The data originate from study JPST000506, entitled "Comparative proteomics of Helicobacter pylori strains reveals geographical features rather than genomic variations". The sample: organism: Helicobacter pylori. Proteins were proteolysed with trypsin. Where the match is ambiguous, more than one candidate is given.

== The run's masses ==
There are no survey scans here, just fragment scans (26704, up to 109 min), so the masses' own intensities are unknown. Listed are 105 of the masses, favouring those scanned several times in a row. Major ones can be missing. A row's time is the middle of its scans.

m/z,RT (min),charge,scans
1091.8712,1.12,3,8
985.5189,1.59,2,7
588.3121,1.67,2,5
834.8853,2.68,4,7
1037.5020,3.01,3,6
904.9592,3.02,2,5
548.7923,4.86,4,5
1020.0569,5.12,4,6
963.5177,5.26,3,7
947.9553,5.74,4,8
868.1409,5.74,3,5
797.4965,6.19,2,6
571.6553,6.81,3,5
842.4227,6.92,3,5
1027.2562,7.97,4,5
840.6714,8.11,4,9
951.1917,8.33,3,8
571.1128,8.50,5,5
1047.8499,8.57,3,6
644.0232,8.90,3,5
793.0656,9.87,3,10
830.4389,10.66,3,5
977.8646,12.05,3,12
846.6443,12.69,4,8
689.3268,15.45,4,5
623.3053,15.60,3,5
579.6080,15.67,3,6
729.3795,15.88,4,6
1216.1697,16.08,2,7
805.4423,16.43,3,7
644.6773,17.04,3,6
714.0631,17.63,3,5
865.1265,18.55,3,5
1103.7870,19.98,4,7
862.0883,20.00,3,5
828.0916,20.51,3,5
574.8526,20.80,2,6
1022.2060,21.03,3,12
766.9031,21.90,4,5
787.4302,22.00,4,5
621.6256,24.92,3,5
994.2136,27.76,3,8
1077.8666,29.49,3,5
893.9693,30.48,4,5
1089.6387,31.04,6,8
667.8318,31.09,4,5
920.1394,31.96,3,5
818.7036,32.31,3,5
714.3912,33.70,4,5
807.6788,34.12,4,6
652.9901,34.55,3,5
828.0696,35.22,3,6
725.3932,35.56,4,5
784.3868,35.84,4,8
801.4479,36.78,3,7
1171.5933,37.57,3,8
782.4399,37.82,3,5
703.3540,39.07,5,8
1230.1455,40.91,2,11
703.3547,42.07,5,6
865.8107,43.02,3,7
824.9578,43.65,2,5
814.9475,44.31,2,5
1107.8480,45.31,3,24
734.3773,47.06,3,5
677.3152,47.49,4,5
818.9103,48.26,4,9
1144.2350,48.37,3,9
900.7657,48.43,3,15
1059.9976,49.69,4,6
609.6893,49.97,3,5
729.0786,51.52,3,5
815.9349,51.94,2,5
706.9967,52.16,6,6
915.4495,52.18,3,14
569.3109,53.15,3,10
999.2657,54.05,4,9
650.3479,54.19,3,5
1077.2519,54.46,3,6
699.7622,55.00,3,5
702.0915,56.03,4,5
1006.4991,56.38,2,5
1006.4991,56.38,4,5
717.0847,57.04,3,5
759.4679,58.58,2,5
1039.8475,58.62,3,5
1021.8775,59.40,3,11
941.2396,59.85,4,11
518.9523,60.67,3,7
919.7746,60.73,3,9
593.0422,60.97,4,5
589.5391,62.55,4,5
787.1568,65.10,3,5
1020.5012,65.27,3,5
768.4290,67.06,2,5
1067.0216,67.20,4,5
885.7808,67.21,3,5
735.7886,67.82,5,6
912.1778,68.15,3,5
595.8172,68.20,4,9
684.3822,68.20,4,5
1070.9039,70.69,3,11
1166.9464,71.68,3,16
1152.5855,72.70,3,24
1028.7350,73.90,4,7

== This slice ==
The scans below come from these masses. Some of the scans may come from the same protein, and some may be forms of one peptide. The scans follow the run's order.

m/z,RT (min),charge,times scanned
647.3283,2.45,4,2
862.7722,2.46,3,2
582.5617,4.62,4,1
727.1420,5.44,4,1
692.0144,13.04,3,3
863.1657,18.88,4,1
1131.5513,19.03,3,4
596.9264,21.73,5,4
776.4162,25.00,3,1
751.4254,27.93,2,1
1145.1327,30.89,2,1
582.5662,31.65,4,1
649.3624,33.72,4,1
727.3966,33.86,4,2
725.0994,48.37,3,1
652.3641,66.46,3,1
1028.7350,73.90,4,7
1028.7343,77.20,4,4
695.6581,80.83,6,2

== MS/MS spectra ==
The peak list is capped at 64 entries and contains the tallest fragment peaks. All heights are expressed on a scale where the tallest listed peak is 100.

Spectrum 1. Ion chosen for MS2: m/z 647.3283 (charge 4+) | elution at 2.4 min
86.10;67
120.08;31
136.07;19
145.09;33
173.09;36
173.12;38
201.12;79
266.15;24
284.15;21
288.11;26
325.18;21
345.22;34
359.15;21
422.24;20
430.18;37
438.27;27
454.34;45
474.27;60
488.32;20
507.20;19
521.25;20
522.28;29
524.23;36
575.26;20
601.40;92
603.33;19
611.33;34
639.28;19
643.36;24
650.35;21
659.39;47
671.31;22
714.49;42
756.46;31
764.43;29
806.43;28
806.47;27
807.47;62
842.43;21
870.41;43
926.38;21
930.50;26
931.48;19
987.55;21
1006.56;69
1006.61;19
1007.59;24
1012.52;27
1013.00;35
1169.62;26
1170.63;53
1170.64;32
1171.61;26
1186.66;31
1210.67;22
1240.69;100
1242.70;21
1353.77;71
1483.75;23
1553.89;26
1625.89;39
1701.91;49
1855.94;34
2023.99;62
Top hit: TADAAGDGTTTATVLAYSIFK(+57.02)EGLR [70%]
Protein: Chaperonin GroEL (groEL, P42383), if the peptide is right
Interpreted peaks:
86.10;67 immonium L/I
120.08;31 ?
136.07;19 ?
145.09;33 a2
173.09;36 b2
173.12;38 ?
201.12;79 ?
266.15;24 ?
284.15;21 ?
288.11;26 b3
325.18;21 ?
345.22;34 y3
359.15;21 b4
422.24;20 ?
430.18;37 b5
438.27;27 ?
454.34;45 ?
474.27;60 y4
488.32;20 ?
507.20;19 ?
521.25;20 ?
522.28;29 ?
524.23;36 ?
575.26;20 ?
601.40;92 ?
603.33;19 ?
611.33;34 ?
639.28;19 ?
643.36;24 y17(3+)
650.35;21 ?
659.39;47 y5
671.31;22 ?
714.49;42 ?
756.46;31 ?
764.43;29 ?
806.43;28 ?
806.47;27 y6
807.47;62 ?
842.43;21 ?
870.41;43 ?
926.38;21 ?
930.50;26 ?
931.48;19 ?
987.55;21 ?
1006.56;69 y8
1006.61;19 ?
1007.59;24 ?
1012.52;27 ?
1013.00;35 ?
1169.62;26 y9
1170.63;53 ?
1170.64;32 y9+i
1171.61;26 ?
1186.66;31 ?
1210.67;22 ?
1240.69;100 y10
1242.70;21 ?
1353.77;71 y11
1483.75;23 ?
1553.89;26 y13
1625.89;39 ?
1701.91;49 ?
1855.94;34 ?
2023.99;62 ?

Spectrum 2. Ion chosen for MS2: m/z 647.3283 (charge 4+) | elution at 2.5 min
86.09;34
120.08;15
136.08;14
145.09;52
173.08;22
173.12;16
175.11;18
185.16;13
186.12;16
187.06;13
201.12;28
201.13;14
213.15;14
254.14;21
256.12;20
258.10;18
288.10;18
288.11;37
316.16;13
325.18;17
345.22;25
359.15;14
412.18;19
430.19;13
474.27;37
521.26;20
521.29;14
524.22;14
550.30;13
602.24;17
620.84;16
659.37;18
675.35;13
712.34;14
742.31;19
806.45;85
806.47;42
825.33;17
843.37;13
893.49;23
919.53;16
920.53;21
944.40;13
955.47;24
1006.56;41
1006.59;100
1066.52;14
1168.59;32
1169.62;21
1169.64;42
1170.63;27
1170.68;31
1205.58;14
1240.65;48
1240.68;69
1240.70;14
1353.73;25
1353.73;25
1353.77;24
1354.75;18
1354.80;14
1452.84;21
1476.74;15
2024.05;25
Top hit: TADAAGDGTTTATVLAYSIFK(+57.02)EGLR [90%]
Protein: Chaperonin GroEL (groEL, P42383)
Interpreted peaks:
86.09;34 ?
120.08;15 immonium F
136.08;14 immonium Y
145.09;52 ?
173.08;22 ?
173.12;16 ?
175.11;18 ?
185.16;13 ?
186.12;16 ?
187.06;13 ?
201.12;28 ?
201.13;14 ?
213.15;14 ?
254.14;21 ?
256.12;20 ?
258.10;18 ?
288.10;18 ?
288.11;37 b3
316.16;13 ?
325.18;17 ?
345.22;25 y3
359.15;14 b4
412.18;19 b5-18
430.19;13 b5
474.27;37 y4
521.26;20 ?
521.29;14 ?
524.22;14 ?
550.30;13 ?
602.24;17 b7
620.84;16 y10(2+)
659.37;18 y5
675.35;13 ?
712.34;14 ?
742.31;19 b9-18
806.45;85 y6
806.47;42 ?
825.33;17 ?
843.37;13 b10-18
893.49;23 ?
919.53;16 y7
920.53;21 ?
944.40;13 b11-18
955.47;24 ?
1006.56;41 y8
1006.59;100 ?
1066.52;14 ?
1168.59;32 ?
1169.62;21 ?
1169.64;42 y9
1170.63;27 y9+i
1170.68;31 ?
1205.58;14 ?
1240.65;48 ?
1240.68;69 y10
1240.70;14 ?
1353.73;25 ?
1353.73;25 ?
1353.77;24 y11
1354.75;18 y11+i
1354.80;14 ?
1452.84;21 y12
1476.74;15 ?
2024.05;25 ?

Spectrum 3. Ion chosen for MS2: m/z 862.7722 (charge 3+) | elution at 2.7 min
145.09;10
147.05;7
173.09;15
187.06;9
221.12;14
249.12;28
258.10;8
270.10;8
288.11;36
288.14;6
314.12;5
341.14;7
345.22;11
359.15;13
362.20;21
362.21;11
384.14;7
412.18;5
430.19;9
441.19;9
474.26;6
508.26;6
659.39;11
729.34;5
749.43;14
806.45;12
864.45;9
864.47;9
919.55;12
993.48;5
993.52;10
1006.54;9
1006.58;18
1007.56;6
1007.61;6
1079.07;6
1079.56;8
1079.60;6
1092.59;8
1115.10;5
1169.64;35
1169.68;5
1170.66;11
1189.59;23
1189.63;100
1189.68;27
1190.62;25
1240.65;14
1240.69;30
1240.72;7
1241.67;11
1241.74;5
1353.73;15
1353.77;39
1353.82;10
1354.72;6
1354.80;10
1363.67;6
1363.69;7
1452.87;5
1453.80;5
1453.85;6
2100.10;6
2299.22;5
The same neutral mass as scan 2, in a different charge state and at about the same time. Recurring here: that scan's b3, b4, b5, y3, y4, y5, y6 and y9.
Top hit: TADAAGDGTTTATVLAYSIFK(+57.02)EGLR [85%]; or TADAAGDGTTTATVLAYSIFKE(+57.02)GLR [5%]
These differ only in where the modification sits.
Protein: Chaperonin GroEL (groEL, P42383)
Interpreted peaks (top candidate):
145.09;10 a2
147.05;7 ?
173.09;15 b2
187.06;9 ?
221.12;14 ?
249.12;28 ?
258.10;8 int(ADA)
270.10;8 b3-18
288.11;36 b3
288.14;6 ?
314.12;5 ?
341.14;7 b4-18
345.22;11 y3
359.15;13 b4
362.20;21 ?
362.21;11 ?
384.14;7 ?
412.18;5 b5-18
430.19;9 b5
441.19;9 ?
474.26;6 y4
508.26;6 ?
659.39;11 y5
729.34;5 ?
749.43;14 ?
806.45;12 y6
864.45;9 ?
864.47;9 ?
919.55;12 y7
993.48;5 ?
993.52;10 ?
1006.54;9 ?
1006.58;18 y8
1007.56;6 ?
1007.61;6 ?
1079.07;6 y20(2+)
1079.56;8 y20(2+)+i
1079.60;6 ?
1092.59;8 ?
1115.10;5 ?
1169.64;35 y9
1169.68;5 ?
1170.66;11 ?
1189.59;23 ?
1189.63;100 ?
1189.68;27 ?
1190.62;25 ?
1240.65;14 y10
1240.69;30 ?
1240.72;7 ?
1241.67;11 y10+i
1241.74;5 ?
1353.73;15 y11
1353.77;39 ?
1353.82;10 ?
1354.72;6 y11+i
1354.80;10 ?
1363.67;6 ?
1363.69;7 ?
1452.87;5 y12
1453.80;5 ?
1453.85;6 y12+i
2100.10;6 y19
2299.22;5 y22

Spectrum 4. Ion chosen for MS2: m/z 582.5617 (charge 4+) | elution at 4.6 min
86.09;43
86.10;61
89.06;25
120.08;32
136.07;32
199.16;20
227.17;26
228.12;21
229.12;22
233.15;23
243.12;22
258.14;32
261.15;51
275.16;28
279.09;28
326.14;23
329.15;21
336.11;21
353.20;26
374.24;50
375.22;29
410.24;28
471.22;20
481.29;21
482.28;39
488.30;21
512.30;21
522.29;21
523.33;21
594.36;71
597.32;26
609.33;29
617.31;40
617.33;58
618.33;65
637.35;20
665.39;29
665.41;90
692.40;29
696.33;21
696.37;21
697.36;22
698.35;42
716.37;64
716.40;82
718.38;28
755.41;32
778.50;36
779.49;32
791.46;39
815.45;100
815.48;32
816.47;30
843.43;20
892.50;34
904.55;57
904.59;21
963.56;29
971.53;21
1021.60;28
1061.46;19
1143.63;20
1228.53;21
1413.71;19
Top hit: APLAQIAINAGYDGGVVVNEVEK [60%]; or APLAQIAINAGYDGGVVVNEVQK selected as M+1 [30%]
Another sequence also explains some of the peaks.
Protein: Chaperonin GroEL (groEL, P42383), if the peptide is right
Interpreted peaks (top candidate):
86.09;43 ?
86.10;61 immonium L/I
89.06;25 ?
120.08;32 ?
136.07;32 ?
199.16;20 ?
227.17;26 ?
228.12;21 ?
229.12;22 ?
233.15;23 ?
243.12;22 int(NAG)
258.14;32 y2-18
261.15;51 ?
275.16;28 ?
279.09;28 ?
326.14;23 ?
329.15;21 int(DGGV)
336.11;21 ?
353.20;26 ?
374.24;50 ?
375.22;29 y3
410.24;28 int(PLAQ)
471.22;20 ?
481.29;21 b5
482.28;39 ?
488.30;21 ?
512.30;21 ?
522.29;21 ?
523.33;21 int(PLAQI)
594.36;71 b6
597.32;26 ?
609.33;29 ?
617.31;40 ?
617.33;58 ?
618.33;65 y5
637.35;20 ?
665.39;29 ?
665.41;90 b7
692.40;29 ?
696.33;21 ?
696.37;21 ?
697.36;22 ?
698.35;42 ?
716.37;64 ?
716.40;82 ?
718.38;28 y14(2+)
755.41;32 ?
778.50;36 b8
779.49;32 ?
791.46;39 ?
815.45;100 ?
815.48;32 ?
816.47;30 y7
843.43;20 ?
892.50;34 b9
904.55;57 ?
904.59;21 ?
963.56;29 b10
971.53;21 ?
1021.60;28 ?
1061.46;19 ?
1143.63;20 ?
1228.53;21 ?
1413.71;19 ?

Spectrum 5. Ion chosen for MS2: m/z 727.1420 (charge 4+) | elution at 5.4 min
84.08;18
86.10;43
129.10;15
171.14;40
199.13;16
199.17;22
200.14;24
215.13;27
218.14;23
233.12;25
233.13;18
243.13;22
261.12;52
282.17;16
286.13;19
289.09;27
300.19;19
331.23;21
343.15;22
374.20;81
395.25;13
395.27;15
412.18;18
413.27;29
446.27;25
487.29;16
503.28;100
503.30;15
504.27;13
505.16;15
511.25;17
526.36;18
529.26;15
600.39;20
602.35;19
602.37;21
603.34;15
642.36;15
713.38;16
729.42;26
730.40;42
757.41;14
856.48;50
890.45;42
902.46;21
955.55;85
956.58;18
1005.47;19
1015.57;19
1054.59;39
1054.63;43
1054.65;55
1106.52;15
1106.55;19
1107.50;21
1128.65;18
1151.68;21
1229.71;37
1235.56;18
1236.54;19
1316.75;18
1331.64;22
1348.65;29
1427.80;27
Top hit: VITLIGKDEVPYLILETDC(+57.02)QVGDIAK selected as M+3 [90%]
Protein: Uncharacterized protein (DD776_06450, A0A496J811)
Interpreted peaks:
84.08;18 immonium K-17
86.10;43 immonium L/I
129.10;15 ?
171.14;40 ?
199.13;16 ?
199.17;22 ?
200.14;24 y2-18
215.13;27 ?
218.14;23 y2
233.12;25 ?
233.13;18 ?
243.13;22 ?
261.12;52 ?
282.17;16 ?
286.13;19 ?
289.09;27 ?
300.19;19 ?
331.23;21 y3
343.15;22 ?
374.20;81 int(PYL)
395.25;13 ?
395.27;15 ?
412.18;18 ?
413.27;29 ?
446.27;25 y4
487.29;16 int(PYLI)
503.28;100 y5
503.30;15 ?
504.27;13 ?
505.16;15 int(TDC(+57.02)Q)
511.25;17 ?
526.36;18 ?
529.26;15 ?
600.39;20 ?
602.35;19 y6
602.37;21 ?
603.34;15 ?
642.36;15 ?
713.38;16 y7-17
729.42;26 int(PYLILE)
730.40;42 y7
757.41;14 ?
856.48;50 ?
890.45;42 y8
902.46;21 ?
955.55;85 ?
956.58;18 ?
1005.47;19 y9
1015.57;19 ?
1054.59;39 ?
1054.63;43 ?
1054.65;55 ?
1106.52;15 y10
1106.55;19 ?
1107.50;21 ?
1128.65;18 ?
1151.68;21 ?
1229.71;37 ?
1235.56;18 y11
1236.54;19 ?
1316.75;18 ?
1331.64;22 y12-17
1348.65;29 y12
1427.80;27 ?

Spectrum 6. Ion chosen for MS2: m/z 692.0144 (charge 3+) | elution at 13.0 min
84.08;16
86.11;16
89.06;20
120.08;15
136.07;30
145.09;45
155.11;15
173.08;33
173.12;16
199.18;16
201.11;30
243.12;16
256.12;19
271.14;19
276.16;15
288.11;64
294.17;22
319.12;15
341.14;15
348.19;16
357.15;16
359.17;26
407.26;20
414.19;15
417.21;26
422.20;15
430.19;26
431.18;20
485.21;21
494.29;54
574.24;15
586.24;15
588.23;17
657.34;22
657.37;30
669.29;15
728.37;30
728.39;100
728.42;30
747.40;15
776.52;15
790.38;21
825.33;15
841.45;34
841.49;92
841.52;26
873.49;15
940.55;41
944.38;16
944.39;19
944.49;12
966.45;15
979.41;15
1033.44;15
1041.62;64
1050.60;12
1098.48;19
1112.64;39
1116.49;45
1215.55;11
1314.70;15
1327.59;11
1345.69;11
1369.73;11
Relative to scan 2, the neutral mass is about 512.26 Da lighter. Recurring here: that scan's b3 and b5. Shifted by that mass: that scan's y6 to 294.17 (y2 here), y7 to 407.26 (y3 here), y8 to 494.29 (y4 here), y9 to 657.37 (y5 here), y11 to 841.49 (y7 here).
Top hit: TADAAGDGTTTATVLAYSIFK [99%]
Protein: Chaperonin GroEL (groEL, P42383)
Interpreted peaks:
84.08;16 immonium K-17
86.11;16 ?
89.06;20 ?
120.08;15 ?
136.07;30 immonium Y
145.09;45 ?
155.11;15 ?
173.08;33 ?
173.12;16 ?
199.18;16 ?
201.11;30 ?
243.12;16 ?
256.12;19 ?
271.14;19 ?
276.16;15 ?
288.11;64 b3
294.17;22 y2
319.12;15 ?
341.14;15 b4-18
348.19;16 int(LAY)
357.15;16 ?
359.17;26 b4
407.26;20 y3
414.19;15 ?
417.21;26 ?
422.20;15 ?
430.19;26 b5
431.18;20 ?
485.21;21 ?
494.29;54 y4
574.24;15 ?
586.24;15 ?
588.23;17 ?
657.34;22 ?
657.37;30 y5
669.29;15 ?
728.37;30 ?
728.39;100 y6
728.42;30 ?
747.40;15 ?
776.52;15 ?
790.38;21 ?
825.33;15 ?
841.45;34 ?
841.49;92 y7
841.52;26 ?
873.49;15 ?
940.55;41 y8
944.38;16 ?
944.39;19 b11-18
944.49;12 ?
966.45;15 ?
979.41;15 ?
1033.44;15 b12
1041.62;64 y9
1050.60;12 ?
1098.48;19 ?
1112.64;39 y10
1116.49;45 b13-18
1215.55;11 b14-18
1314.70;15 y12
1327.59;11 ?
1345.69;11 ?
1369.73;11 ?

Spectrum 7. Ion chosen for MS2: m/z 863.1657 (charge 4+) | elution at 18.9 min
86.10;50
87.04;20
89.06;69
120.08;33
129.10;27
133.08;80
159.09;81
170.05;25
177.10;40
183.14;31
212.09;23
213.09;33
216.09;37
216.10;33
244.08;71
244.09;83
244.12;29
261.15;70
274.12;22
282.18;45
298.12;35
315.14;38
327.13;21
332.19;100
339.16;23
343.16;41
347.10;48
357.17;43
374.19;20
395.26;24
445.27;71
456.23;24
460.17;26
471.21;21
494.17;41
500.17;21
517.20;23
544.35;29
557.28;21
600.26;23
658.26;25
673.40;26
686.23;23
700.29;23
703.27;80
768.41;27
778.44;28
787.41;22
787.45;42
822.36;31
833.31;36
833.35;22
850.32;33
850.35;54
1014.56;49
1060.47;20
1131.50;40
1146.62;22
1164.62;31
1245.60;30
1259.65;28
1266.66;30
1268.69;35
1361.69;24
Top hit: (+57.02)-GELC(+57.02)GEFPLAIWQTGSGTQTNMNLNEVIANK [65%]; or GE(+57.02)LC(+57.02)GEFPLAIWQTGSGTQTNMNLNEVIANK [5%]
These differ only in where the modification sits.
Protein: Fumarate hydratase class II (fumC, O25883), if the peptide is right
Interpreted peaks (top candidate):
86.10;50 immonium L/I
87.04;20 ?
89.06;69 ?
120.08;33 immonium F
129.10;27 ?
133.08;80 ?
159.09;81 ?
170.05;25 ?
177.10;40 ?
183.14;31 ?
212.09;23 ?
213.09;33 ?
216.09;37 ?
216.10;33 a2
244.08;71 ?
244.09;83 b2
244.12;29 y2-17
261.15;70 y2
274.12;22 ?
282.18;45 int(PLA)
298.12;35 ?
315.14;38 ?
327.13;21 ?
332.19;100 y3
339.16;23 b3-18
343.16;41 int(NEV)
347.10;48 int(C(+57.02)GE)
357.17;43 b3
374.19;20 ?
395.26;24 int(PLAI)
445.27;71 y4
456.23;24 ?
460.17;26 ?
471.21;21 int(NLNE)
494.17;41 int(C(+57.02)GEF)
500.17;21 ?
517.20;23 b4
544.35;29 y5
557.28;21 ?
600.26;23 ?
658.26;25 ?
673.40;26 y6
686.23;23 ?
700.29;23 ?
703.27;80 b6
768.41;27 ?
778.44;28 ?
787.41;22 ?
787.45;42 y7
822.36;31 ?
833.31;36 ?
833.35;22 ?
850.32;33 ?
850.35;54 b7
1014.56;49 y9
1060.47;20 b9
1131.50;40 b10
1146.62;22 ?
1164.62;31 ?
1245.60;30 ?
1259.65;28 y11
1266.66;30 ?
1268.69;35 ?
1361.69;24 ?

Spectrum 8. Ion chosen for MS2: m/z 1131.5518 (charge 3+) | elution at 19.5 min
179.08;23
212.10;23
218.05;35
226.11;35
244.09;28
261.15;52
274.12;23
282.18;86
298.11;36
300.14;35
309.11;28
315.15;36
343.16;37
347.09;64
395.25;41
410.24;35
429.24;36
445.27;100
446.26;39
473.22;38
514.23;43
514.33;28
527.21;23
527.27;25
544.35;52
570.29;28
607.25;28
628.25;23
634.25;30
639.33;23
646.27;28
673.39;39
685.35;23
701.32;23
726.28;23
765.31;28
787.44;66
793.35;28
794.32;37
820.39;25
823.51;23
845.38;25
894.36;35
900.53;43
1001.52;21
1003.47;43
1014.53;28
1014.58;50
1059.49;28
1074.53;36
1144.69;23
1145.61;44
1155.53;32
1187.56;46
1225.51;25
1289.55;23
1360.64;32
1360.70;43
Top hit: GELC(+57.02)GEFPLAIWQTGSGTQTNMNLNEVIANK [90%]
Protein: Fumarate hydratase class II (fumC, O25883)
Interpreted peaks:
179.08;23 ?
212.10;23 ?
218.05;35 ?
226.11;35 ?
244.09;28 ?
261.15;52 y2
274.12;23 ?
282.18;86 ?
298.11;36 ?
300.14;35 ?
309.11;28 ?
315.15;36 ?
343.16;37 int(NEV)
347.09;64 ?
395.25;41 ?
410.24;35 ?
429.24;36 ?
445.27;100 y4
446.26;39 ?
473.22;38 int(WQTG)
514.23;43 ?
514.33;28 ?
527.21;23 ?
527.27;25 ?
544.35;52 y5
570.29;28 ?
607.25;28 ?
628.25;23 b6-18
634.25;30 ?
639.33;23 ?
646.27;28 b6
673.39;39 y6
685.35;23 ?
701.32;23 ?
726.28;23 ?
765.31;28 ?
787.44;66 y7
793.35;28 b7
794.32;37 ?
820.39;25 ?
823.51;23 ?
845.38;25 ?
894.36;35 ?
900.53;43 y8
1001.52;21 y19-18(2+)
1003.47;43 b9
1014.53;28 ?
1014.58;50 y9
1059.49;28 ?
1074.53;36 b10
1144.69;23 ?
1145.61;44 y10
1155.53;32 ?
1187.56;46 b11
1225.51;25 ?
1289.55;23 ?
1360.64;32 ?
1360.70;43 y12

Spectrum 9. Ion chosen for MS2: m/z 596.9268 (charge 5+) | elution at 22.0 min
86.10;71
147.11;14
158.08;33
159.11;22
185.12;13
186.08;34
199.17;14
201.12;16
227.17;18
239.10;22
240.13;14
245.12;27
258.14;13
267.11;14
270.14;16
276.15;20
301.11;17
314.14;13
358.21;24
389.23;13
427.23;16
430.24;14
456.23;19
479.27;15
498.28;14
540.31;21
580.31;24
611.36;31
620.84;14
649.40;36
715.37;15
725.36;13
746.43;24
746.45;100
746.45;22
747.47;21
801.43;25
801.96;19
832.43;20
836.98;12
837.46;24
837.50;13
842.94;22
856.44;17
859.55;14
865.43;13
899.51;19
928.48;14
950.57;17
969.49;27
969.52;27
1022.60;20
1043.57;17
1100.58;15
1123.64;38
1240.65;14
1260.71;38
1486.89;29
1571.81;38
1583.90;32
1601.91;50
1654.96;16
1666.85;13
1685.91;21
Top hit: IALQNAVSVSSLLLTTEATVHEIK(+57.02)EEK [15%]; or IALQNAVSVSSLLLTTEATVHEIKE(+57.02)EK [10%]; or IALQNAVSVSSLLLTTEATVHE(+57.02)IKEEK [10%]
These differ only in where the modification sits.
Protein: Chaperonin GroEL (groEL, P42383), if the peptide is right
Interpreted peaks (top candidate):
86.10;71 immonium L/I
147.11;14 ?
158.08;33 ?
159.11;22 ?
185.12;13 b2
186.08;34 ?
199.17;14 ?
201.12;16 ?
227.17;18 ?
239.10;22 ?
240.13;14 ?
245.12;27 ?
258.14;13 y2-18
267.11;14 ?
270.14;16 ?
276.15;20 y2
301.11;17 ?
314.14;13 int(QNA)
358.21;24 ?
389.23;13 ?
427.23;16 int(ALQN)
430.24;14 ?
456.23;19 ?
479.27;15 int(VHEI)
498.28;14 ?
540.31;21 b5
580.31;24 ?
611.36;31 b6
620.84;14 y10(2+)
649.40;36 ?
715.37;15 ?
725.36;13 ?
746.43;24 ?
746.45;100 ?
746.45;22 ?
747.47;21 ?
801.43;25 ?
801.96;19 ?
832.43;20 y6
836.98;12 ?
837.46;24 ?
837.50;13 ?
842.94;22 y14(2+)
856.44;17 ?
859.55;14 ?
865.43;13 ?
899.51;19 y15(2+)
928.48;14 ?
950.57;17 ?
969.49;27 y7
969.52;27 ?
1022.60;20 ?
1043.57;17 ?
1100.58;15 ?
1123.64;38 ?
1240.65;14 y10
1260.71;38 ?
1486.89;29 ?
1571.81;38 y13
1583.90;32 ?
1601.91;50 ?
1654.96;16 ?
1666.85;13 y14-18
1685.91;21 ?

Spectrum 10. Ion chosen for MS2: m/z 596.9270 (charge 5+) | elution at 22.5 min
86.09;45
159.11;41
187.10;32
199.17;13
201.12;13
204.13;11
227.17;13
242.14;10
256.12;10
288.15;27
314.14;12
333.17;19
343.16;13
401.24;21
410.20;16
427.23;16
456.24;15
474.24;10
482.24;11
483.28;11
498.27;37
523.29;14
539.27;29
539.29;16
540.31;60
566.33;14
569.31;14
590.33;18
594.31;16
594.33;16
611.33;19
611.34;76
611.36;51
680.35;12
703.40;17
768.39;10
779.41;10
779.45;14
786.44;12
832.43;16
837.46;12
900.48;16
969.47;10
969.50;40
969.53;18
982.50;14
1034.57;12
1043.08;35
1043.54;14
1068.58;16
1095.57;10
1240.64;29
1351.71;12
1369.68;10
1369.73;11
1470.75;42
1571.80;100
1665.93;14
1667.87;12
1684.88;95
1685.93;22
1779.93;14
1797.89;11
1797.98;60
Top hit: IALQNAVSVSSLLLTTEATVHEIKEEK(+57.02) [50%]; or IALQNAVSVSSLLLTTEATVHEIKEE(+57.02)K [20%]
These differ only in where the modification sits.
Protein: Chaperonin GroEL (groEL, P42383), if the peptide is right
Interpreted peaks (top candidate):
86.09;45 immonium L/I
159.11;41 ?
187.10;32 ?
199.17;13 ?
201.12;13 ?
204.13;11 y1
227.17;13 ?
242.14;10 ?
256.12;10 ?
288.15;27 ?
314.14;12 ?
333.17;19 y2
343.16;13 ?
401.24;21 int(SSLL)
410.20;16 ?
427.23;16 int(ALQN)
456.24;15 ?
474.24;10 ?
482.24;11 ?
483.28;11 ?
498.27;37 ?
523.29;14 b5-17
539.27;29 ?
539.29;16 ?
540.31;60 b5
566.33;14 ?
569.31;14 ?
590.33;18 y4
594.31;16 ?
594.33;16 b6-17
611.33;19 ?
611.34;76 b6
611.36;51 ?
680.35;12 ?
703.40;17 y5
768.39;10 ?
779.41;10 ?
779.45;14 b8-18
786.44;12 ?
832.43;16 y6
837.46;12 ?
900.48;16 ?
969.47;10 ?
969.50;40 y7
969.53;18 ?
982.50;14 ?
1034.57;12 y18-17(2+)
1043.08;35 y18(2+)
1043.54;14 ?
1068.58;16 y8
1095.57;10 ?
1240.64;29 y10
1351.71;12 y11-18
1369.68;10 y11
1369.73;11 ?
1470.75;42 y12
1571.80;100 y13
1665.93;14 ?
1667.87;12 y14-17
1684.88;95 y14
1685.93;22 ?
1779.93;14 y15-18
1797.89;11 ?
1797.98;60 y15

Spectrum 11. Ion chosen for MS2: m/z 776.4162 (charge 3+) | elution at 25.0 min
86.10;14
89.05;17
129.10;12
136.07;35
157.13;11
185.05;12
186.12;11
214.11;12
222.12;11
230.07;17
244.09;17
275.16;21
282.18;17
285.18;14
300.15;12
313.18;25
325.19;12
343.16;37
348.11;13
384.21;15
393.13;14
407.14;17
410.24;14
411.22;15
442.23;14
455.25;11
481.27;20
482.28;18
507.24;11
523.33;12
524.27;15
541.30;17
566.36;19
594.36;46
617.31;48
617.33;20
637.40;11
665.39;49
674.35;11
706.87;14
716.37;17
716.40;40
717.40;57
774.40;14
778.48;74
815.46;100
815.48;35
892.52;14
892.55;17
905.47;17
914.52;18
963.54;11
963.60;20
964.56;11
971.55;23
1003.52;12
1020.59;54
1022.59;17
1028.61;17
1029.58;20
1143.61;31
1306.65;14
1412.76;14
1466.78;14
Top hit: APLAQIAINAGYDGGVVVNEVQK selected as M+1 [90%]
Protein: a variant or close relative of Chaperonin GroEL (groEL, P42383)
Interpreted peaks:
86.10;14 immonium L/I
89.05;17 ?
129.10;12 ?
136.07;35 ?
157.13;11 ?
185.05;12 ?
186.12;11 ?
214.11;12 ?
222.12;11 ?
230.07;17 ?
244.09;17 ?
275.16;21 ?
282.18;17 b3
285.18;14 ?
300.15;12 y5-18(2+)
313.18;25 int(LAQ)
325.19;12 ?
343.16;37 int(VNE)
348.11;13 ?
384.21;15 ?
393.13;14 ?
407.14;17 ?
410.24;14 int(PLAQ)
411.22;15 ?
442.23;14 int(VVNE)
455.25;11 ?
481.27;20 b5
482.28;18 ?
507.24;11 ?
523.33;12 int(PLAQI)
524.27;15 ?
541.30;17 ?
566.36;19 a6
594.36;46 b6
617.31;48 ?
617.33;20 y5
637.40;11 a7
665.39;49 b7
674.35;11 ?
706.87;14 ?
716.37;17 ?
716.40;40 y6
717.40;57 y6+i
774.40;14 ?
778.48;74 b8
815.46;100 y7
815.48;35 ?
892.52;14 b9
892.55;17 ?
905.47;17 ?
914.52;18 y8
963.54;11 b10
963.60;20 ?
964.56;11 ?
971.55;23 y9
1003.52;12 b11-17
1020.59;54 b11
1022.59;17 ?
1028.61;17 y10
1029.58;20 ?
1143.61;31 y11
1306.65;14 y12
1412.76;14 b15
1466.78;14 ?

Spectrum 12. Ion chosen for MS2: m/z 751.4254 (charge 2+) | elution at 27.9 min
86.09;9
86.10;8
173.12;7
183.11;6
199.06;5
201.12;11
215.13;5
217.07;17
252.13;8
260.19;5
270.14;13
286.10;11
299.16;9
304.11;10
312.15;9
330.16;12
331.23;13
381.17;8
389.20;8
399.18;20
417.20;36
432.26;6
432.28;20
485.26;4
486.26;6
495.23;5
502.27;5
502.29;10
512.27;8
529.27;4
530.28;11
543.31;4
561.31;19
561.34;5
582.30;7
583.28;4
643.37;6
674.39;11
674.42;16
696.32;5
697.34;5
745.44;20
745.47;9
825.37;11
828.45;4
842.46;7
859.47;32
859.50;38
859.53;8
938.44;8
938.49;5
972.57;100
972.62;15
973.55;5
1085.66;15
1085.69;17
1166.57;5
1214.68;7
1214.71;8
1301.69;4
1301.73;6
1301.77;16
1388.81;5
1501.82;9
Top hit: LSSEILNALETALK [99%]
Protein: Hydrogenase biosynthesis protein HydD (hydD, A0A0J8H6N2)
Interpreted peaks:
86.09;9 ?
86.10;8 ?
173.12;7 ?
183.11;6 b2-18
199.06;5 ?
201.12;11 b2
215.13;5 ?
217.07;17 ?
252.13;8 ?
260.19;5 y2
270.14;13 b3-18
286.10;11 int(SSE-18)
299.16;9 ?
304.11;10 int(SSE)
312.15;9 ?
330.16;12 ?
331.23;13 y3
381.17;8 ?
389.20;8 a4
399.18;20 b4-18
417.20;36 b4
432.26;6 ?
432.28;20 y4
485.26;4 ?
486.26;6 ?
495.23;5 ?
502.27;5 ?
502.29;10 a5
512.27;8 b5-18
529.27;4 ?
530.28;11 b5
543.31;4 ?
561.31;19 y5
561.34;5 ?
582.30;7 ?
583.28;4 ?
643.37;6 b6
674.39;11 y6
674.42;16 ?
696.32;5 ?
697.34;5 ?
745.44;20 y7
745.47;9 ?
825.37;11 ?
828.45;4 b8
842.46;7 y8-17
859.47;32 ?
859.50;38 y8
859.53;8 ?
938.44;8 ?
938.49;5 ?
972.57;100 y9
972.62;15 ?
973.55;5 ?
1085.66;15 y10
1085.69;17 ?
1166.57;5 ?
1214.68;7 ?
1214.71;8 y11
1301.69;4 ?
1301.73;6 y12
1301.77;16 ?
1388.81;5 y13
1501.82;9 ?

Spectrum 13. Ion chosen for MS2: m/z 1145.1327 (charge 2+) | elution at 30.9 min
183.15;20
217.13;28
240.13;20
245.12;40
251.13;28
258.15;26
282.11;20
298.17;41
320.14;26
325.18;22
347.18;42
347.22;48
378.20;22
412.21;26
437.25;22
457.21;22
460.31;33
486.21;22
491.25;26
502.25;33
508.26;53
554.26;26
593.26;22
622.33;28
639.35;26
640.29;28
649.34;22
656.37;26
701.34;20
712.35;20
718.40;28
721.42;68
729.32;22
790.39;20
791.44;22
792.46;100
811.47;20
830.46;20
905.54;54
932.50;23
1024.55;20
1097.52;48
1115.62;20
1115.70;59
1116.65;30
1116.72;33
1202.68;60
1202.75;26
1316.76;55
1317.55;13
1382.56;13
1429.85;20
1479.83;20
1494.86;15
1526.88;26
Top hit: MILSGFNPLNSPLIASSSLSLK [99%]
Protein: NADH-ubiquinone oxidoreductase subunit F (HPATCC43504_00530, A0AAD1DA93)
Interpreted peaks:
183.15;20 ?
217.13;28 a2
240.13;20 ?
245.12;40 b2
251.13;28 ?
258.15;26 ?
282.11;20 ?
298.17;41 ?
320.14;26 ?
325.18;22 ?
347.18;42 ?
347.22;48 y3
378.20;22 ?
412.21;26 ?
437.25;22 ?
457.21;22 ?
460.31;33 y4
486.21;22 ?
491.25;26 ?
502.25;33 ?
508.26;53 ?
554.26;26 ?
593.26;22 ?
622.33;28 ?
639.35;26 ?
640.29;28 ?
649.34;22 b6
656.37;26 ?
701.34;20 ?
712.35;20 ?
718.40;28 ?
721.42;68 y7
729.32;22 ?
790.39;20 ?
791.44;22 ?
792.46;100 y8
811.47;20 ?
830.46;20 ?
905.54;54 y9
932.50;23 ?
1024.55;20 ?
1097.52;48 ?
1115.62;20 ?
1115.70;59 y11
1116.65;30 ?
1116.72;33 y11+i
1202.68;60 y12
1202.75;26 ?
1316.76;55 y13
1317.55;13 ?
1382.56;13 ?
1429.85;20 y14
1479.83;20 b14-18
1494.86;15 ?
1526.88;26 y15

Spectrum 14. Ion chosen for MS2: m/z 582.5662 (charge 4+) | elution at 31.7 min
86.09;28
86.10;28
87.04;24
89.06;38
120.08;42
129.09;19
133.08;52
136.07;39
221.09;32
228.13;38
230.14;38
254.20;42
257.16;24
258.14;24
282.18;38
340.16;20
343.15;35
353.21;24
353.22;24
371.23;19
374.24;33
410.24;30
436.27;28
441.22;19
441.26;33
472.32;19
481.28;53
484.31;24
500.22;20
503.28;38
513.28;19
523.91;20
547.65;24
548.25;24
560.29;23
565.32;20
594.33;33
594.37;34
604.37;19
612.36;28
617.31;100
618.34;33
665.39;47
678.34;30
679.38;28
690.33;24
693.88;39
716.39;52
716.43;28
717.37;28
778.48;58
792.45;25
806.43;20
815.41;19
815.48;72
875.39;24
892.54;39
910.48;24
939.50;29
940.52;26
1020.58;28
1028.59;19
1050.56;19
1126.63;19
Top hit: APLAQIAINAGYDGGVVVNEVQK selected as M+1 [90%]
Protein: a variant or close relative of Chaperonin GroEL (groEL, P42383)
Interpreted peaks:
86.09;28 ?
86.10;28 immonium L/I
87.04;24 ?
89.06;38 ?
120.08;42 ?
129.09;19 ?
133.08;52 ?
136.07;39 ?
221.09;32 ?
228.13;38 ?
230.14;38 ?
254.20;42 ?
257.16;24 y2-18
258.14;24 y2-17
282.18;38 b3
340.16;20 ?
343.15;35 ?
353.21;24 ?
353.22;24 b4
371.23;19 ?
374.24;33 y3
410.24;30 int(PLAQ)
436.27;28 ?
441.22;19 ?
441.26;33 ?
472.32;19 ?
481.28;53 b5
484.31;24 ?
500.22;20 ?
503.28;38 y4
513.28;19 ?
523.91;20 ?
547.65;24 ?
548.25;24 ?
560.29;23 ?
565.32;20 ?
594.33;33 ?
594.37;34 b6
604.37;19 ?
612.36;28 ?
617.31;100 y5
618.34;33 ?
665.39;47 b7
678.34;30 ?
679.38;28 ?
690.33;24 ?
693.88;39 ?
716.39;52 y6
716.43;28 ?
717.37;28 ?
778.48;58 b8
792.45;25 ?
806.43;20 ?
815.41;19 ?
815.48;72 y7
875.39;24 ?
892.54;39 b9
910.48;24 ?
939.50;29 ?
940.52;26 ?
1020.58;28 b11
1028.59;19 y10
1050.56;19 ?
1126.63;19 ?

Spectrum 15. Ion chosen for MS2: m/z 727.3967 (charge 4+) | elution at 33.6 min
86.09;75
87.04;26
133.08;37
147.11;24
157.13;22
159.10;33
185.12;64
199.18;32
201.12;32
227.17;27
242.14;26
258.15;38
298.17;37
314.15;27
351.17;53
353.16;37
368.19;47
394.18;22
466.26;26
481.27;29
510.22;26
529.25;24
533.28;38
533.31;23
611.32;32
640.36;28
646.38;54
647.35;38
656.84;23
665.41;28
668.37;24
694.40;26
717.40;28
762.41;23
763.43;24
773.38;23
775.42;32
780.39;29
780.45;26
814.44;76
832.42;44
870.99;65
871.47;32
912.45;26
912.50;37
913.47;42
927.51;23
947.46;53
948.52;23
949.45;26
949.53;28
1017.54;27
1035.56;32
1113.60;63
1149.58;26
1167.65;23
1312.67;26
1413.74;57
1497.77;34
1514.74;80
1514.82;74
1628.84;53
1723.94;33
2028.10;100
Top hit: IALQN(-17.03)AVSVSSLLLTTEATVHEIKEEK [55%]; or IALQ(-17.03)NAVSVSSLLLTTEATVHEIKEEK [20%]
These differ only in where the modification sits.
Protein: Chaperonin GroEL (groEL, P42383), if the peptide is right
Interpreted peaks (top candidate):
86.09;75 immonium L/I
87.04;26 ?
133.08;37 ?
147.11;24 y1
157.13;22 a2
159.10;33 ?
185.12;64 b2
199.18;32 ?
201.12;32 ?
227.17;27 ?
242.14;26 ?
258.15;38 y2-18
298.17;37 ?
314.15;27 ?
351.17;53 ?
353.16;37 ?
368.19;47 ?
394.18;22 ?
466.26;26 ?
481.27;29 ?
510.22;26 ?
529.25;24 ?
533.28;38 y4
533.31;23 ?
611.32;32 ?
640.36;28 ?
646.38;54 y5
647.35;38 ?
656.84;23 y11(2+)
665.41;28 ?
668.37;24 ?
694.40;26 ?
717.40;28 ?
762.41;23 b8-18
763.43;24 b8-17
773.38;23 ?
775.42;32 y6
780.39;29 ?
780.45;26 b8
814.44;76 y14(2+)
832.42;44 ?
870.99;65 y15(2+)
871.47;32 y15(2+)+i
912.45;26 ?
912.50;37 y7
913.47;42 ?
927.51;23 y16(2+)
947.46;53 ?
948.52;23 b10-18
949.45;26 ?
949.53;28 b10-17
1017.54;27 ?
1035.56;32 b11-18
1113.60;63 ?
1149.58;26 b12-17
1167.65;23 ?
1312.67;26 y11
1413.74;57 y12
1497.77;34 y13-17
1514.74;80 y13
1514.82;74 ?
1628.84;53 ?
1723.94;33 b17
2028.10;100 y18

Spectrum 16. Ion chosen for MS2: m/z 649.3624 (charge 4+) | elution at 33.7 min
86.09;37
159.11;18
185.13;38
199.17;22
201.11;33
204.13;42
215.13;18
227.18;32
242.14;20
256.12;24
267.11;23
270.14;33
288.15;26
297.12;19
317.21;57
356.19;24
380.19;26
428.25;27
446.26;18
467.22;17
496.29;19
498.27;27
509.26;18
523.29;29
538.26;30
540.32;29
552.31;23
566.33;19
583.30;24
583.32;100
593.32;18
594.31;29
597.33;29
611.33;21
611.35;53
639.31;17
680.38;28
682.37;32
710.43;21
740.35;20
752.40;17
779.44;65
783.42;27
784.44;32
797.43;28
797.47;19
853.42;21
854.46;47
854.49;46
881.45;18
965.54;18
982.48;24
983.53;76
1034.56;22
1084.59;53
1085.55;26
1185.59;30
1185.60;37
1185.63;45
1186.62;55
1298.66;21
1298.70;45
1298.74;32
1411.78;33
Top hit: unknown

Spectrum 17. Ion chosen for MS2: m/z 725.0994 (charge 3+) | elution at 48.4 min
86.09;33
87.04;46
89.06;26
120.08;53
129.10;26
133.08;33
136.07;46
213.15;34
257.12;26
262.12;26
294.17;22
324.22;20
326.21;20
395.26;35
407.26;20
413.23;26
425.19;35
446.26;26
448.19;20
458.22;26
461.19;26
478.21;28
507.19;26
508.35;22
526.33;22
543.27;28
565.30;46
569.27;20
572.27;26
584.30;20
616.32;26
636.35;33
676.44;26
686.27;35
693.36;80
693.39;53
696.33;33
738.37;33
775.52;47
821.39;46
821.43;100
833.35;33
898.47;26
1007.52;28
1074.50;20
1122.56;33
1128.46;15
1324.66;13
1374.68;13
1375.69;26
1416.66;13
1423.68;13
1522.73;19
Top hit: no peptide assigned

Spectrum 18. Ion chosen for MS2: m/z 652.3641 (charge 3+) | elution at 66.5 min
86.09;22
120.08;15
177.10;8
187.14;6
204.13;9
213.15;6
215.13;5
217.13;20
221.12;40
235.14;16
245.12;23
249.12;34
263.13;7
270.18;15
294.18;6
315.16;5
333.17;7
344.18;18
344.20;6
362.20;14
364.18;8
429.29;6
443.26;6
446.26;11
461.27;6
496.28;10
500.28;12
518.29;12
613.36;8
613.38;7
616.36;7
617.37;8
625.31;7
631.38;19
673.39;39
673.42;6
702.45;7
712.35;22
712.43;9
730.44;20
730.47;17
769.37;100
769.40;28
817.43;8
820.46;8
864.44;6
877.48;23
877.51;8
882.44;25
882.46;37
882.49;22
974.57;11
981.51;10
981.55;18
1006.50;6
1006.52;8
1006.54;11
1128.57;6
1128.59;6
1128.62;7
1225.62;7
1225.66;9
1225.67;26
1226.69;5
Top hit: TFIVGLVPFVIGSETTFK [99%]
Protein: Hydrogenase biosynthesis protein HydD (hydD, A0A0J8H6N2)
Interpreted peaks:
86.09;22 immonium L/I
120.08;15 ?
177.10;8 ?
187.14;6 ?
204.13;9 ?
213.15;6 ?
215.13;5 ?
217.13;20 ?
221.12;40 a2
235.14;16 ?
245.12;23 ?
249.12;34 b2
263.13;7 ?
270.18;15 int(IVG)
294.18;6 y2
315.16;5 ?
333.17;7 ?
344.18;18 ?
344.20;6 b3-18
362.20;14 b3
364.18;8 ?
429.29;6 ?
443.26;6 b4-18
446.26;11 ?
461.27;6 b4
496.28;10 y4
500.28;12 b5-18
518.29;12 b5
613.36;8 ?
613.38;7 b6-18
616.36;7 ?
617.37;8 ?
625.31;7 y5
631.38;19 b6
673.39;39 ?
673.42;6 ?
702.45;7 a7
712.35;22 y6
712.43;9 b7-18
730.44;20 b7
730.47;17 ?
769.37;100 y7
769.40;28 ?
817.43;8 ?
820.46;8 ?
864.44;6 y8-18
877.48;23 ?
877.51;8 ?
882.44;25 ?
882.46;37 y8
882.49;22 ?
974.57;11 b9
981.51;10 y9
981.55;18 ?
1006.50;6 ?
1006.52;8 ?
1006.54;11 ?
1128.57;6 ?
1128.59;6 y10
1128.62;7 ?
1225.62;7 ?
1225.66;9 y11
1225.67;26 ?
1226.69;5 ?
Probable co-eluting peptide: YVTLQETLEGFGGILEGK (3+, m/z 652.01): b3 = 364.18 | y4 = 446.26 | y6 = 616.36 | y7 = 673.39 | y8 = 820.46 | y9 = 877.48 | y10 = 1006.52

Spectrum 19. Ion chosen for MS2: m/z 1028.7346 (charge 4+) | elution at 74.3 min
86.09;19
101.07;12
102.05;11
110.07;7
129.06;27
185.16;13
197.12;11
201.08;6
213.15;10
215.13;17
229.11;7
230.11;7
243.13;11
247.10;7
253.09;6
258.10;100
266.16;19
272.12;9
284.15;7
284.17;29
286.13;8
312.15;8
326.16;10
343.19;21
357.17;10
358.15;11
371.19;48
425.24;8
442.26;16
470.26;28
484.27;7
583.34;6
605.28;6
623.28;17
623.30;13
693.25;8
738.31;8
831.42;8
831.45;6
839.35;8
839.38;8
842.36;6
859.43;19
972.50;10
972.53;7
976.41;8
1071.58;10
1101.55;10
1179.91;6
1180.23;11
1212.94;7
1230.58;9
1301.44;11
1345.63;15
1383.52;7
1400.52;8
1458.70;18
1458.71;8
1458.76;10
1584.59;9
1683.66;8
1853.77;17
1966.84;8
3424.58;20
Top hit: GAEIVLDGTEYM(+15.99)VLELEDILGIVGVGSC(+57.02)C(+57.02)HTDNHDHK [50%]; or GAEIVLDGVEYMVLELEDILGIVSSGSC(+57.02)C(+57.02)HTDNHDHK [10%]
Another sequence also explains some of the peaks.
Interpreted peaks (top candidate):
86.09;19 immonium L/I
101.07;12 a2
102.05;11 immonium E
110.07;7 immonium H
129.06;27 b2
185.16;13 ?
197.12;11 ?
201.08;6 ?
213.15;10 ?
215.13;17 ?
229.11;7 ?
230.11;7 a3
243.13;11 ?
247.10;7 ?
253.09;6 ?
258.10;100 b3
266.16;19 y2-18
272.12;9 ?
284.15;7 ?
284.17;29 y2
286.13;8 int(LDG)
312.15;8 ?
326.16;10 ?
343.19;21 a4
357.17;10 ?
358.15;11 int(LED)
371.19;48 b4
425.24;8 ?
442.26;16 a5
470.26;28 b5
484.27;7 ?
583.34;6 b6
605.28;6 ?
623.28;17 ?
623.30;13 ?
693.25;8 ?
738.31;8 ?
831.42;8 ?
831.45;6 ?
839.35;8 ?
839.38;8 ?
842.36;6 ?
859.43;19 ?
972.50;10 ?
972.53;7 ?
976.41;8 ?
1071.58;10 ?
1101.55;10 ?
1179.91;6 ?
1180.23;11 ?
1212.94;7 ?
1230.58;9 ?
1301.44;11 ?
1345.63;15 ?
1383.52;7 ?
1400.52;8 ?
1458.70;18 ?
1458.71;8 ?
1458.76;10 ?
1584.59;9 ?
1683.66;8 ?
1853.77;17 ?
1966.84;8 ?
3424.58;20 ?

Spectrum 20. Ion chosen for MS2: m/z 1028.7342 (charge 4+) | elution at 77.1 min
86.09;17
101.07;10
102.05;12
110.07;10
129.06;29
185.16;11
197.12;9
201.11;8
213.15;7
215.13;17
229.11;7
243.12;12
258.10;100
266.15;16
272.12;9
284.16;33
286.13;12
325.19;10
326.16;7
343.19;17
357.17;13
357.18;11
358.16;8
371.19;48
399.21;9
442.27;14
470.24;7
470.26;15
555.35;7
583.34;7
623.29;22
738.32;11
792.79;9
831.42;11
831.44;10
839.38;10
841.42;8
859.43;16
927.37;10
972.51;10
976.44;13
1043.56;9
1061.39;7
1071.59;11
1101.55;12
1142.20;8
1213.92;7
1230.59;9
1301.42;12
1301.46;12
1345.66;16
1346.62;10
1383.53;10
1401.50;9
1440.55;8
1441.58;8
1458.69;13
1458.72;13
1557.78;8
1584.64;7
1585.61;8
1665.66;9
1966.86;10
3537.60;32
Top hit: GAEIVLDGVEYMVLELEDILGIVSSGSC(+57.02)C(+57.02)HTDNHDHK [55%]
Protein: a variant or close relative of Co-chaperonin GroES (groES, P0A0R3), if the peptide is right
Interpreted peaks:
86.09;17 immonium L/I
101.07;10 a2
102.05;12 immonium E
110.07;10 immonium H
129.06;29 b2
185.16;11 ?
197.12;9 ?
201.11;8 ?
213.15;7 ?
215.13;17 ?
229.11;7 ?
243.12;12 ?
258.10;100 b3
266.15;16 y2-18
272.12;9 int(DGV)
284.16;33 y2
286.13;12 int(LDG)
325.19;10 ?
326.16;7 ?
343.19;17 a4
357.17;13 ?
357.18;11 ?
358.16;8 int(LED)
371.19;48 b4
399.21;9 y3
442.27;14 a5
470.24;7 ?
470.26;15 b5
555.35;7 ?
583.34;7 b6
623.29;22 ?
738.32;11 ?
792.79;9 ?
831.42;11 ?
831.44;10 ?
839.38;10 ?
841.42;8 ?
859.43;16 ?
927.37;10 y16(2+)
972.51;10 ?
976.44;13 ?
1043.56;9 ?
1061.39;7 ?
1071.59;11 ?
1101.55;12 ?
1142.20;8 ?
1213.92;7 ?
1230.59;9 ?
1301.42;12 ?
1301.46;12 ?
1345.66;16 ?
1346.62;10 ?
1383.53;10 ?
1401.50;9 ?
1440.55;8 ?
1441.58;8 ?
1458.69;13 ?
1458.72;13 ?
1557.78;8 ?
1584.64;7 ?
1585.61;8 ?
1665.66;9 ?
1966.86;10 ?
3537.60;32 ?

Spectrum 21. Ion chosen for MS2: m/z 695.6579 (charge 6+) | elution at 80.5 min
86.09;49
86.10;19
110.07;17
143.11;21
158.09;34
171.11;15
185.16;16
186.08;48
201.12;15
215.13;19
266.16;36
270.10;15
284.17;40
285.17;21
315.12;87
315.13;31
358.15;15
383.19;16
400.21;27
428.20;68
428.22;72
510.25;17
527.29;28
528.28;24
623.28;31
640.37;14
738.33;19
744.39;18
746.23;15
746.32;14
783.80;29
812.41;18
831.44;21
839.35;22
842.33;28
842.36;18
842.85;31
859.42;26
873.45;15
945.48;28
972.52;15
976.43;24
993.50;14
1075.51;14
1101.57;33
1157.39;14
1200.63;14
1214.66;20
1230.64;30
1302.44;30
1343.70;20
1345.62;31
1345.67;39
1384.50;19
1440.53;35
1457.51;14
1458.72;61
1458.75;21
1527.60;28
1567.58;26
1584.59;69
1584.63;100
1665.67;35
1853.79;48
Top hit: (+57.02)-GAEIVLDGVEYMVLELEDILGIVSSGSC(+57.02)C(+57.02)HTDNHDHK [40%]
Protein: a variant or close relative of Co-chaperonin GroES (groES, P0A0R3), if the peptide is right
Interpreted peaks:
86.09;49 ?
86.10;19 ?
110.07;17 ?
143.11;21 ?
158.09;34 a2
171.11;15 ?
185.16;16 ?
186.08;48 b2
201.12;15 ?
215.13;19 ?
266.16;36 ?
270.10;15 ?
284.17;40 y2
285.17;21 ?
315.12;87 ?
315.13;31 b3
358.15;15 ?
383.19;16 ?
400.21;27 ?
428.20;68 ?
428.22;72 b4
510.25;17 ?
527.29;28 b5
528.28;24 ?
623.28;31 ?
640.37;14 b6
738.33;19 ?
744.39;18 ?
746.23;15 ?
746.32;14 ?
783.80;29 ?
812.41;18 b8
831.44;21 ?
839.35;22 ?
842.33;28 ?
842.36;18 ?
842.85;31 ?
859.42;26 ?
873.45;15 ?
945.48;28 ?
972.52;15 ?
976.43;24 ?
993.50;14 ?
1075.51;14 ?
1101.57;33 ?
1157.39;14 ?
1200.63;14 ?
1214.66;20 ?
1230.64;30 ?
1302.44;30 ?
1343.70;20 ?
1345.62;31 ?
1345.67;39 ?
1384.50;19 ?
1440.53;35 ?
1457.51;14 ?
1458.72;61 ?
1458.75;21 ?
1527.60;28 ?
1567.58;26 ?
1584.59;69 ?
1584.63;100 ?
1665.67;35 ?
1853.79;48 y16

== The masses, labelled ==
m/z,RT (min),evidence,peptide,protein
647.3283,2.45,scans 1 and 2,TADAAGDGTTTATVLAYSIFK(+57.02)EGLR,groEL
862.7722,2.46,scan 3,TADAAGDGTTTATVLAYSIFK(+57.02)EGLR (site uncertain),groEL
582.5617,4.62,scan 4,APLAQIAINAGYDGGVVVNEVEK (uncertain),"groEL, if the peptide is right"
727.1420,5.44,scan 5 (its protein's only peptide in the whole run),VITLIGKDEVPYLILETDC(+57.02)QVGDIAK selected as M+3,Uncharacterized protein (A0A496J811) (rests on one peptide)
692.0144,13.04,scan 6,TADAAGDGTTTATVLAYSIFK,groEL
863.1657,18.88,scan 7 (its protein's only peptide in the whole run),(+57.02)-GELC(+57.02)GEFPLAIWQTGSGTQTNMNLNEVIANK (uncertain),"fumC, if the peptide is right (rests on one peptide)"
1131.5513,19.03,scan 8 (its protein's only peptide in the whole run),GELC(+57.02)GEFPLAIWQTGSGTQTNMNLNEVIANK,fumC (rests on one peptide)
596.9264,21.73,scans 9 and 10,IALQNAVSVSSLLLTTEATVHEIKEEK(+57.02) (only a guess),"groEL, if the peptide is right"
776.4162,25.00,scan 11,APLAQIAINAGYDGGVVVNEVQK selected as M+1,a variant or close relative of groEL
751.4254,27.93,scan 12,LSSEILNALETALK,hydD
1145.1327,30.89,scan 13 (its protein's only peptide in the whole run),MILSGFNPLNSPLIASSSLSLK,NADH-ubiquinone oxidoreductase subunit F (A0AAD1DA93) (rests on one peptide)
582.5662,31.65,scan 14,APLAQIAINAGYDGGVVVNEVQK selected as M+1,a variant or close relative of groEL
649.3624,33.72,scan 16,unlabelled,-
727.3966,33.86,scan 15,IALQN(-17.03)AVSVSSLLLTTEATVHEIKEEK (uncertain),"groEL, if the peptide is right"
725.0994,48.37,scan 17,unlabelled,-
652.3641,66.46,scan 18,TFIVGLVPFVIGSETTFK,hydD
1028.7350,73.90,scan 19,GAEIVLDGTEYM(+15.99)VLELEDILGIVGVGSC(+57.02)C(+57.02)HTDNHDHK (uncertain),-
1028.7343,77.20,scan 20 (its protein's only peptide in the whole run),GAEIVLDGVEYMVLELEDILGIVSSGSC(+57.02)C(+57.02)HTDNHDHK (uncertain),"a variant or close relative of groES, if the peptide is right (rests on one peptide)"
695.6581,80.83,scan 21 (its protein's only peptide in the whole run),(+57.02)-GAEIVLDGVEYMVLELEDILGIVSSGSC(+57.02)C(+57.02)HTDNHDHK (only a guess),"a variant or close relative of groES, if the peptide is right (rests on one peptide)"

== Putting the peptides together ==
- Scans 2, 3, 6, 11 and 14: 3 peptides of Chaperonin GroEL (groEL, P42383) or of its close relatives. Scans 1, 4, 9, 10 and 15 may belong here too.
- Scans 12 and 18: 2 peptides of Hydrogenase biosynthesis protein HydD (hydD, A0A0J8H6N2). These scans cover residues 115-146 of its 178 residues.